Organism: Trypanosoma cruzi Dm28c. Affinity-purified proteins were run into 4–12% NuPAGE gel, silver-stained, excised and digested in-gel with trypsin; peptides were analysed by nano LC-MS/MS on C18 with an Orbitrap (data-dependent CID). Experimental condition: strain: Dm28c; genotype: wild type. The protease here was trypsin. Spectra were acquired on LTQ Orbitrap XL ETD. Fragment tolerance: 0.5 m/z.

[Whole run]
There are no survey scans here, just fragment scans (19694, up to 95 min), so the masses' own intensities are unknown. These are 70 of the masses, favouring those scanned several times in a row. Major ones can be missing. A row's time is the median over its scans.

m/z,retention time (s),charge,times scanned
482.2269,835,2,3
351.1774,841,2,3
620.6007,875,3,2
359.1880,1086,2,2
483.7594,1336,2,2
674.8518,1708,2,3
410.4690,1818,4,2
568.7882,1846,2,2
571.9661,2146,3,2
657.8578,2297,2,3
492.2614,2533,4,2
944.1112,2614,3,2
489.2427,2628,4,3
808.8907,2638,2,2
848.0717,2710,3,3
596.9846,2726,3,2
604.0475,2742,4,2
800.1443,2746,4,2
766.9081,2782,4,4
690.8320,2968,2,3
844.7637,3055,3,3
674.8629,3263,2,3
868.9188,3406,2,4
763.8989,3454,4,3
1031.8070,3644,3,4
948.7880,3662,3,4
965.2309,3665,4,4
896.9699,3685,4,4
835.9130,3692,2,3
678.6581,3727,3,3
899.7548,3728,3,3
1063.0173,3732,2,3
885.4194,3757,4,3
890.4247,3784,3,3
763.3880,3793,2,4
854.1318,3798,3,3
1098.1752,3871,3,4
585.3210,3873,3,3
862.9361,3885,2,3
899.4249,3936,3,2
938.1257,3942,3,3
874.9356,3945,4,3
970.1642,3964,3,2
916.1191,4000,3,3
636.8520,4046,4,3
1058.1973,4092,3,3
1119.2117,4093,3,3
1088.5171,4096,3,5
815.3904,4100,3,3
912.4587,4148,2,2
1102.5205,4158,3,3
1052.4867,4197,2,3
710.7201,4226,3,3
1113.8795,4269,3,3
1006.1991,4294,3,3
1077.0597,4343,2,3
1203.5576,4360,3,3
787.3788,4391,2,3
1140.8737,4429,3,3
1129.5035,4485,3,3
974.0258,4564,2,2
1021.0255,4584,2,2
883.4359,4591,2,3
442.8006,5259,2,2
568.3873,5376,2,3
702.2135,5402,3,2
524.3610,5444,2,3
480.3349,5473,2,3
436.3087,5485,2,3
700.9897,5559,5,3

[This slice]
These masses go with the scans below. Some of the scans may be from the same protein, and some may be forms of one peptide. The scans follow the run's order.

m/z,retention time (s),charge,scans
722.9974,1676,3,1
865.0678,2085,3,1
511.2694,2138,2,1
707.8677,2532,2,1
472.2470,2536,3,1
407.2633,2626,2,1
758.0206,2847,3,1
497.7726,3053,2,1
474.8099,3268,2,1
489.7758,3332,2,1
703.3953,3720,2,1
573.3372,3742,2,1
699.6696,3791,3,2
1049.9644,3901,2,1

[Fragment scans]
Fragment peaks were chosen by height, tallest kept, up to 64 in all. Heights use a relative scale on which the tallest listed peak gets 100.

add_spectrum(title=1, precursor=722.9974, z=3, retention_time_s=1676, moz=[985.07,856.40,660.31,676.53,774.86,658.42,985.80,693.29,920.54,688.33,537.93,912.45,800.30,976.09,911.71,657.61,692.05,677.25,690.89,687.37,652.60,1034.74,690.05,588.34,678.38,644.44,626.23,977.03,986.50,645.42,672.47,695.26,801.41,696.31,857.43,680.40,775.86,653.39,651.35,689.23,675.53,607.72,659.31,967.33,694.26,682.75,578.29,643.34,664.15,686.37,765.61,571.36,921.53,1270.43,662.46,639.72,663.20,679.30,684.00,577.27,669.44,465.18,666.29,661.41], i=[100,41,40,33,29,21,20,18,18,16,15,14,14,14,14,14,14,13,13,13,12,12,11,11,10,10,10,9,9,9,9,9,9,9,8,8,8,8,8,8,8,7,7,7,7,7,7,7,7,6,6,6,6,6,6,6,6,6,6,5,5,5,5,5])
Leading candidate: VVEQYEDETPNSGNKNESK
Certainty: near certain
Marked peaks: {"y10++": 537.93, "y11++ or y5-NH3+": 588.34, "b11++ or y12++": 652.60, "b12-H2O++": 687.37, "y14++": 774.86, "y15++": 856.40, "y16++": 920.54, "b17++": 967.33, "y17-H2O++": 976.09, "y17++": 985.07, "y18++": 1034.74}

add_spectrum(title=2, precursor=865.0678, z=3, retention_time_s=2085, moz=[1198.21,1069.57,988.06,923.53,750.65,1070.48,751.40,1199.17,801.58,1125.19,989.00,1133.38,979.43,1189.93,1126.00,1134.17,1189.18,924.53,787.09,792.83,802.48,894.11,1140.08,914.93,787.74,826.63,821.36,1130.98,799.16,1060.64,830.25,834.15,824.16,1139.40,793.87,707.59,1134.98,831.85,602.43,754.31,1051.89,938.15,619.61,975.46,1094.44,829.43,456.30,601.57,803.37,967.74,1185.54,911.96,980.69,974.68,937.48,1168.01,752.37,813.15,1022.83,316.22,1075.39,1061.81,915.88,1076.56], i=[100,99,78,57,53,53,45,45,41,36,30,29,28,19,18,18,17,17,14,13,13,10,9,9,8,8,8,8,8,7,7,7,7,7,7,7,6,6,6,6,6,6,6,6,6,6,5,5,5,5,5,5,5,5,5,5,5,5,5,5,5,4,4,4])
Relative to scan 1, the neutral mass is about 426.21 Da heavier. Shifted by that mass, divided by the ion's charge: scan 1's y10++ to 750.65 (y14++ here), y14++ to 988.06 (y18++ here), y15++ to 1069.57 (y19++ here), y16++ to 1133.38 (y20++ here), y17++ to 1198.21 (y21++ here).
Leading candidate: VVEQYEDETPNSGNKNESKEPTV
Certainty: near certain
Marked peaks: {"y3+": 316.22, "b4+": 456.30, "y14++": 750.65, "y15++": 801.58, "b16-H2O++": 894.11, "y17++": 923.53, "b8-NH3+": 975.46, "y18-NH3++ or y18-H2O++": 979.43, "y18++": 988.06, "y19++": 1069.57, "y20++": 1133.38, "y21-H2O++": 1189.18, "y21++": 1198.21}

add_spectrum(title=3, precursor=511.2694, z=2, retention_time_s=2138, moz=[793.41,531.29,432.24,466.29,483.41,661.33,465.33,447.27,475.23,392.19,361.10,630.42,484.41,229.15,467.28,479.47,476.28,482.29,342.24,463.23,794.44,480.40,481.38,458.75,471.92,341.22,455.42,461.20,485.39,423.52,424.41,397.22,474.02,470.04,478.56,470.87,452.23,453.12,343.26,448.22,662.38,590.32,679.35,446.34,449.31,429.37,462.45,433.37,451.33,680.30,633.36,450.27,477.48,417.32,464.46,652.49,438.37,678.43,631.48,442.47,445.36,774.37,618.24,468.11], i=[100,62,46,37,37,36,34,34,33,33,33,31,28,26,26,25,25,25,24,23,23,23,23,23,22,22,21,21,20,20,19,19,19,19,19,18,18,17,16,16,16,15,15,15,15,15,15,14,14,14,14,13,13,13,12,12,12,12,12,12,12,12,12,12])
Leading candidate: VEYVVAGER
Certainty: near certain
Marked peaks: {"b2+": 229.15, "y3+": 361.10, "b3+": 392.19, "y7++": 397.22, "y4+": 432.24, "y4+ iso1": 433.37, "y5+": 531.29, "b5+": 590.32, "y6+": 630.42, "y6+ iso1": 631.48, "b6+": 661.33, "b6+ iso1": 662.38, "y7+": 793.41, "y7+ iso1": 794.44}

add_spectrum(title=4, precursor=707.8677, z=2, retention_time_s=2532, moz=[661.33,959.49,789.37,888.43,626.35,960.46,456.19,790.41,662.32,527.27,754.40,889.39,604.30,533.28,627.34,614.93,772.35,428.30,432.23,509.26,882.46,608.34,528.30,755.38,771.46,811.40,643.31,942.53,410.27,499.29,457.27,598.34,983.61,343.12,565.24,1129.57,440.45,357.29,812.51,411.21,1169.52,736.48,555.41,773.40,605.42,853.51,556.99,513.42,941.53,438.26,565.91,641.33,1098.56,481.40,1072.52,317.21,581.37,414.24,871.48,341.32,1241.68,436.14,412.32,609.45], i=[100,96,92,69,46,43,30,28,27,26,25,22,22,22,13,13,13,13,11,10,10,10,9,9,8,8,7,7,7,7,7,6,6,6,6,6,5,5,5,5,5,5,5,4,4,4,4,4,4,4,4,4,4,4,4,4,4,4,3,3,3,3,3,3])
Leading candidate: ADVGIAVQGATDAAR
Certainty: near certain
Marked peaks: {"y3+": 317.21, "b4+": 343.12, "y4-H2O+": 414.24, "a5+": 428.30, "y4+": 432.23, "b5-H2O+": 438.26, "b5+": 456.19, "b5+ iso1": 457.27, "a6+": 499.29, "b6-H2O+": 509.26, "b6+": 527.27, "b6+ iso1": 528.30, "y5+": 533.28, "a7+": 598.34, "y6+": 604.30, "y6+ iso1": 605.42, "b7-H2O+": 608.34, "b7-H2O+ iso1": 609.45, "y13++": 614.93, "b7+": 626.35, "b7+ iso1": 627.34, "y7-H2O+": 643.31, "y7+": 661.33, "y7+ iso1": 662.32, "b8-H2O+": 736.48, "b8+": 754.40, "b8+ iso1": 755.38, "y8-H2O+": 771.46, "y8-NH3+": 772.35, "y8-NH3+ iso1": 773.40, "y8+": 789.37, "y8+ iso1": 790.41, "b9+": 811.40, "b9+ iso1": 812.51, "y9-NH3+": 871.48, "b10+": 882.46, "y9+": 888.43, "y9+ iso1": 889.39, "y10-H2O+": 941.53, "y10-NH3+": 942.53, "y10+": 959.49, "y10+ iso1": 960.46, "b11+": 983.61, "y11+": 1072.52, "b12+": 1098.56, "y12+": 1129.57, "b13+": 1169.52}

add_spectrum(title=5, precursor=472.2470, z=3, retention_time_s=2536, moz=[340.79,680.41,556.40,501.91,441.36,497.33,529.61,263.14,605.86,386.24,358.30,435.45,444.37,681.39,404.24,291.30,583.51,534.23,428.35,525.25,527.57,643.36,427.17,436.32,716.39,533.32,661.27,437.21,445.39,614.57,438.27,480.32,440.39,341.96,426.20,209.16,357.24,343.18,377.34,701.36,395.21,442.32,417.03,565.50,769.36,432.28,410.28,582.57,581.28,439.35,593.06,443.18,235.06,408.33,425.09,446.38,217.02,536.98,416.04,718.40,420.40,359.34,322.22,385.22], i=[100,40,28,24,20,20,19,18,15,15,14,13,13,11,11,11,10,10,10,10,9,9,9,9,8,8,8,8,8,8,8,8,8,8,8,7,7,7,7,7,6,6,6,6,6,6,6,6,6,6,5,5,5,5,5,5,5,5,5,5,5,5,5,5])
The same neutral mass as scan 4, in a different charge state and at about the same time. The peaks in common include scan 4's y4+, y5+ and y7+.
Leading candidate: ADVGIAVQGATDAAR
Certainty: near certain
Marked peaks: {"y8++": 395.21, "y4+": 432.28, "y10++": 480.32, "y5+": 533.32, "y11++": 536.98, "y12++": 565.50, "y7+": 661.27}

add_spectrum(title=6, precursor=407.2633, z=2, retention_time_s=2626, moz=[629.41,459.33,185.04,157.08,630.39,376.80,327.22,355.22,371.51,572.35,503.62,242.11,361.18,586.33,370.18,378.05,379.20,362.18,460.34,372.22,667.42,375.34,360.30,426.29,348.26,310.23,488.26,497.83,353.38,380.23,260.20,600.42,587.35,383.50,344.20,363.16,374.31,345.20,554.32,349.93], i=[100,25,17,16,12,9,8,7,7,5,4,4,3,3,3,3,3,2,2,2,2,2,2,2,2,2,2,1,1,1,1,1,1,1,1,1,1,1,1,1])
Leading candidate: ALGLAQLK
Certainty: near certain
Marked peaks: {"a2+": 157.08, "b2+": 185.04, "b3+": 242.11, "a4+": 327.22, "b4+": 355.22, "y3-H2O+": 370.18, "y4+": 459.33, "y4+ iso1": 460.34, "y5+": 572.35, "y6+": 629.41, "y6+ iso1": 630.39, "b7+": 667.42}

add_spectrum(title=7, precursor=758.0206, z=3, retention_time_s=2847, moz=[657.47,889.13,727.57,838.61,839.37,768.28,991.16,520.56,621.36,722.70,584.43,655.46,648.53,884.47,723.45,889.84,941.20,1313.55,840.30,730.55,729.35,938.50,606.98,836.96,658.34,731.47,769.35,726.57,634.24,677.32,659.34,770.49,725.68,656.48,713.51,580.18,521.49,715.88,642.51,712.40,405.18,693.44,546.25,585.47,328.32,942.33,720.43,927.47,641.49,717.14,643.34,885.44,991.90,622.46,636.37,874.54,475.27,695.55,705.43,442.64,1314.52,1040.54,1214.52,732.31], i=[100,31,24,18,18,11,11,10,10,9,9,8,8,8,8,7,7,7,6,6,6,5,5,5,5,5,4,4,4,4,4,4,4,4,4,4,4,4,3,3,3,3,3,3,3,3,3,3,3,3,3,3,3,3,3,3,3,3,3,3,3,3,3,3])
Leading candidate: QYGFTC[Carbamidomethyl]AMTGDGVNDAPALKR
Certainty: near certain
Marked peaks: {"y10++": 520.56, "y5+": 584.43, "y5+ iso1": 585.47, "y12++": 606.98, "y13-H2O++": 648.53, "y6+": 655.46, "y6+ iso1": 656.48, "y13++": 657.47, "y14++": 722.70, "y16++": 838.61, "y17++": 889.13, "y19++": 991.16, "y13+": 1313.55, "y13+ iso1": 1314.52}

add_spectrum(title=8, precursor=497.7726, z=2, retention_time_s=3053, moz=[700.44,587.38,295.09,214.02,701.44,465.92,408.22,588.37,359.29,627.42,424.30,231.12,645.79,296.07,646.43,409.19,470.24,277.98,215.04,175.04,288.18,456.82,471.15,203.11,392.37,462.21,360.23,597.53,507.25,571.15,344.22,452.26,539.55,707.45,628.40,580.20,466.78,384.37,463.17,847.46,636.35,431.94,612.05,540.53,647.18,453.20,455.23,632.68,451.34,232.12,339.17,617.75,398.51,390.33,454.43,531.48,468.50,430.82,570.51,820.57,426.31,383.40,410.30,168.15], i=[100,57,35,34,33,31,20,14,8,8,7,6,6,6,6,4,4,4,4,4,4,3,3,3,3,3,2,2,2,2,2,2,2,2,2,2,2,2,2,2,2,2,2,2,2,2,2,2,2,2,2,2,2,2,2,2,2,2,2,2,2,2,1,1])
Leading candidate: FM[Oxidation]IVEALR
Certainty: near certain
Marked peaks: {"y1+": 175.04, "y2+": 288.18, "b2+": 295.09, "y3+": 359.29, "y3+ iso1": 360.23, "b3+": 408.22, "b3+ iso1": 409.19, "y7++": 424.30, "y4-H2O+": 470.24, "b4+": 507.25, "y5+": 587.38, "y5+ iso1": 588.37, "y6+": 700.44, "y6+ iso1": 701.44, "b6+": 707.45}

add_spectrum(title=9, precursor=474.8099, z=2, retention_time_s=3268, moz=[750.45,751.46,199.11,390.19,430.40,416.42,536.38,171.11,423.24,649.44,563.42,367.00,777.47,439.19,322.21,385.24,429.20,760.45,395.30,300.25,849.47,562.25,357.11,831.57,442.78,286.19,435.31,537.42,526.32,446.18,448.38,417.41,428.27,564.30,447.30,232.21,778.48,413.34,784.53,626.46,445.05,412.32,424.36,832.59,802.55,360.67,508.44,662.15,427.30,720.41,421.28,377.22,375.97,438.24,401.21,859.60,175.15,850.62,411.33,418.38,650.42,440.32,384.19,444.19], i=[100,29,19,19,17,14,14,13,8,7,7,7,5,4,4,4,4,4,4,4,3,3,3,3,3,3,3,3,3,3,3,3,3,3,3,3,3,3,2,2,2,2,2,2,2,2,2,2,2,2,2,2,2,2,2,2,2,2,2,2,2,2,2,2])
Leading candidate: VVTLLYLK
Certainty: near certain
Marked peaks: {"a2+": 171.11, "b2+": 199.11, "b3+": 300.25, "a4+": 385.24, "b4-H2O+": 395.30, "b4+": 413.34, "y7-H2O++": 416.42, "y3+": 423.24, "y3+ iso1": 424.36, "b5+": 526.32, "y4+": 536.38, "y4+ iso1": 537.42, "y5+": 649.44, "y5+ iso1": 650.42, "y6+": 750.45, "y6+ iso1": 751.46, "b7-H2O+": 784.53, "b7+": 802.55, "y7-H2O+": 831.57, "y7+": 849.47, "y7+ iso1": 850.62}

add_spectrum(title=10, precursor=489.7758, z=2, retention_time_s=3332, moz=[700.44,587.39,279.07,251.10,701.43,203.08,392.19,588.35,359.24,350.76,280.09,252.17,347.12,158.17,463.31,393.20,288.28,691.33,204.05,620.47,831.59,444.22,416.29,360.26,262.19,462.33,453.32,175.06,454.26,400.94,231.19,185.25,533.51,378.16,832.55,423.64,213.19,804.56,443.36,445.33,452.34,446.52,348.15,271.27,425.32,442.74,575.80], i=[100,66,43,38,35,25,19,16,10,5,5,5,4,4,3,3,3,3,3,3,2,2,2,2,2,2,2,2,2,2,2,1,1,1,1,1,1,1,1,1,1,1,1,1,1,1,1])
Against scan 8, this peptide measures about 15.99 Da lighter. Recurring here: that scan's y2+, y3+, y5+ and y6+. Shifted by that mass, divided by the ion's charge: scan 8's b2+ to 279.07, b3+ to 392.19, b6+ to 691.33, y7++ to 416.29.
Leading candidate: FMIVEALR
Certainty: near certain
Marked peaks: {"y1-NH3+": 158.17, "a2+": 251.10, "b2+": 279.07, "y2+": 288.28, "y6++": 350.76, "y3+": 359.24, "y3+ iso1": 360.26, "b3+": 392.19, "b3+ iso1": 393.20, "y7++": 416.29, "a4+": 463.31, "y5+": 587.39, "y5+ iso1": 588.35, "b5+": 620.47, "b6+": 691.33, "y6+": 700.44, "y6+ iso1": 701.43, "y7+": 831.59, "y7+ iso1": 832.55}

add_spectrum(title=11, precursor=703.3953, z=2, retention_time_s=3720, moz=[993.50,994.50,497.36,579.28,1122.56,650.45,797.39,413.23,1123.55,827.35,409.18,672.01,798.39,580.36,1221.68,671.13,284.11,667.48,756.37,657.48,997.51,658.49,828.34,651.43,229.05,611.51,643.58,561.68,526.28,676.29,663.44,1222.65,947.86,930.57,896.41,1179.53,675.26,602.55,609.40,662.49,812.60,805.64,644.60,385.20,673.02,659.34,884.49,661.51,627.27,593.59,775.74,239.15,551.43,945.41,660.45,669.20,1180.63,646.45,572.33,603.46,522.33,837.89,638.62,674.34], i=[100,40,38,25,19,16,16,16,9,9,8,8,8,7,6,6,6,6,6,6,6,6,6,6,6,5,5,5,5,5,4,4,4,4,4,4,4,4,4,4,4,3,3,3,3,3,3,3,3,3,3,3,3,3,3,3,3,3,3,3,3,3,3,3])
Leading candidate: ALVEPVFAGLYAR
Certainty: near certain
Marked peaks: {"y2-NH3+": 229.05, "b3+": 284.11, "a4+": 385.20, "y3+": 409.18, "b4+": 413.23, "y9++": 497.36, "y4+": 522.33, "y5+": 579.28, "y5+ iso1": 580.36, "b6+": 609.40, "y6+": 650.45, "y6+ iso1": 651.43, "b7+": 756.37, "y7+": 797.39, "y7+ iso1": 798.39, "b8+": 827.35, "b8+ iso1": 828.34, "b9+": 884.49, "y8+": 896.41, "y9+": 993.50, "y9+ iso1": 994.50, "b10+": 997.51, "y10+": 1122.56, "y10+ iso1": 1123.55, "y11+": 1221.68, "y11+ iso1": 1222.65}

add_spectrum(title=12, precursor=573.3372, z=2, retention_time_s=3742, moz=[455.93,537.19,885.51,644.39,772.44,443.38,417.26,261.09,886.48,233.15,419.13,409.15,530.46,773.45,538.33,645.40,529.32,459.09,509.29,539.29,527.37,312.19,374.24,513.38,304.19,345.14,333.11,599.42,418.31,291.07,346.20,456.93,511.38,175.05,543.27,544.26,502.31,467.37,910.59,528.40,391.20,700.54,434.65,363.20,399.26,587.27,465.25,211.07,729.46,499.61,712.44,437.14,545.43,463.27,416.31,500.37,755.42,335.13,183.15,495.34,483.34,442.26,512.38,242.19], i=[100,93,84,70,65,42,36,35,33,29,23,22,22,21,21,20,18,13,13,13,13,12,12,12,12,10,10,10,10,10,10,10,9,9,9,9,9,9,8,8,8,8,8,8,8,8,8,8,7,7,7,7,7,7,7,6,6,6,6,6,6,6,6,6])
Leading candidate: FLLQNLIER
Certainty: near certain
Marked peaks: {"y1+": 175.05, "a2+": 233.15, "b2+": 261.09, "y2+": 304.19, "b3+": 374.24, "y3-H2O+": 399.26, "y3+": 417.26, "y3+ iso1": 418.31, "y7++": 443.38, "b4+": 502.31, "y4+": 530.46, "b5-NH3+": 599.42, "y5+": 644.39, "y5+ iso1": 645.40, "b6-NH3+": 712.44, "b6+": 729.46, "y6-NH3+": 755.42, "y6+": 772.44, "y6+ iso1": 773.45, "y7+": 885.51, "y7+ iso1": 886.48}

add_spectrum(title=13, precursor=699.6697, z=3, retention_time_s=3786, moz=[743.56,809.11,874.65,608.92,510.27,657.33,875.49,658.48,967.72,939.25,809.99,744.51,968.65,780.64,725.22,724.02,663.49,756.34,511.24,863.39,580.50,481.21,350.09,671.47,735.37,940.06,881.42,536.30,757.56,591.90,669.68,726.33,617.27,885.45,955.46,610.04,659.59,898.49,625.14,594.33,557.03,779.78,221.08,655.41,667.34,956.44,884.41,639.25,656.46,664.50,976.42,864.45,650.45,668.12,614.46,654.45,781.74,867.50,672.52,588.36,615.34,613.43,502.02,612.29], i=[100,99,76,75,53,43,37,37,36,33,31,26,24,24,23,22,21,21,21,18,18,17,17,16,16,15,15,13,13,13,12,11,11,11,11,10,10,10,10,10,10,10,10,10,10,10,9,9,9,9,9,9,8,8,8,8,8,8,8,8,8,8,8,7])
Leading candidate: YGEMMLGVGGFAQVFPEHK
Certainty: near certain
Marked peaks: {"b2+": 221.08, "b3+": 350.09, "b4+": 481.21, "y4+": 510.27, "y4+ iso1": 511.24, "y10++": 580.50, "y11++": 608.92, "b5+": 612.29, "y5+": 657.33, "b13++": 671.47, "b6+": 725.22, "b6+ iso1": 726.33, "y14++": 743.56, "y6+": 756.34, "y15++": 809.11, "b8-H2O+": 863.39, "b8-H2O+ iso1": 864.45, "y7-NH3+": 867.50, "y16++": 874.65, "b8+": 881.42, "y7+": 884.41, "b17-H2O++": 898.49, "y17++": 939.25, "y8+": 955.46, "y18++": 967.72, "b18++": 976.42}

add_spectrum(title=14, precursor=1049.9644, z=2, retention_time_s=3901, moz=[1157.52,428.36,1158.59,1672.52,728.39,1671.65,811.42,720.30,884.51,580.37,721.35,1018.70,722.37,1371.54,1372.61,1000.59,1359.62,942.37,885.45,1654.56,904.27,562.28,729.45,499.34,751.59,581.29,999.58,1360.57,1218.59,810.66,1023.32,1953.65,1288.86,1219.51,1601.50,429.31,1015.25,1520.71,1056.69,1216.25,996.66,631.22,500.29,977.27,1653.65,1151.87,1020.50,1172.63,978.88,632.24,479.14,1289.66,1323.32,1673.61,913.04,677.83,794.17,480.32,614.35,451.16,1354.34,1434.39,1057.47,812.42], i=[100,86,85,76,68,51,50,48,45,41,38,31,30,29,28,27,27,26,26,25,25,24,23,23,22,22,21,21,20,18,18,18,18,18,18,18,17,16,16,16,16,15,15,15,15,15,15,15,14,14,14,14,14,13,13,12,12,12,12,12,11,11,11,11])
Leading candidate: [Gln->pyro-Glu]-QYGFTC[Carbamidomethyl]AMTGDGVNDAPALK
Certainty: near certain
Marked peaks: {"y4+": 428.36, "y4+ iso1": 429.31, "a4+": 451.16, "b4+": 479.14, "y5+": 499.34, "b5-H2O+": 562.28, "b5+": 580.37, "y6+": 614.35, "y7+": 728.39, "y7+ iso1": 729.45, "b7-NH3+": 794.17, "b7+": 811.42, "b7+ iso1": 812.42, "y9+": 884.51, "y9+ iso1": 885.45, "y18++": 913.04, "b8+": 942.37, "y10+": 999.58, "y11+": 1056.69, "y12+": 1157.52, "y12+ iso1": 1158.59, "y14+": 1359.62, "y14+ iso1": 1360.57, "b13+": 1371.54, "b13+ iso1": 1372.61, "b16-H2O+": 1653.65, "b16-NH3+": 1654.56, "b16+": 1671.65}

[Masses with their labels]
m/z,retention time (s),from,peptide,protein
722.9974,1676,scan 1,VVEQYEDETPNSGNKNESK,Plasma membrane ATPase (A0A2V2UT56)
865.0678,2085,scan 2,VVEQYEDETPNSGNKNESKEPTV,Plasma membrane ATPase (A0A2V2UT56)
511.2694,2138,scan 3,VEYVVAGER,Uncharacterized protein (V5ATY5)
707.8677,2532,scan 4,ADVGIAVQGATDAAR,Plasma membrane ATPase (A0A2V2UT56)
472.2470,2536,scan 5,ADVGIAVQGATDAAR,Plasma membrane ATPase (A0A2V2UT56)
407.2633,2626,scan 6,ALGLAQLK,Plasma membrane ATPase (A0A2V2UT56)
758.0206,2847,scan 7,QYGFTC[Carbamidomethyl]AMTGDGVNDAPALKR,Plasma membrane ATPase (A0A2V2UT56)
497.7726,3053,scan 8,FM[Oxidation]IVEALR,Plasma membrane ATPase (A0A2V2UT56)
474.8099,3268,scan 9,VVTLLYLK,Plasma membrane ATPase (A0A2V2UT56)
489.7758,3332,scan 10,FMIVEALR,Plasma membrane ATPase (A0A2V2UT56)
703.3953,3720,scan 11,ALVEPVFAGLYAR,MIF4G domain-containing protein (V5BWN0)
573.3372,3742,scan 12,FLLQNLIER,MIF4G domain-containing protein (V5BWN0)
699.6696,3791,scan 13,YGEMMLGVGGFAQVFPEHK,Plasma membrane ATPase (A0A2V2UT56)
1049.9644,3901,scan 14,[Gln->pyro-Glu]-QYGFTC[Carbamidomethyl]AMTGDGVNDAPALK,Plasma membrane ATPase (A0A2V2UT56)

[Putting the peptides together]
- Scans 1, 2, 4, 5, 6, 7, 8, 9, 10, 13 and 14: 9 peptides of Plasma membrane ATPase (C4B63_97g36, A0A2V2UT56). These scans cover residues 563-625, 772-779, 783-790 and 903-925 of its 925 residues.
- Scans 11 and 12: 2 peptides of MIF4G domain-containing protein (TCDM_02215, V5BWN0). These scans cover residues 131-143 and 288-296 of its 679 residues.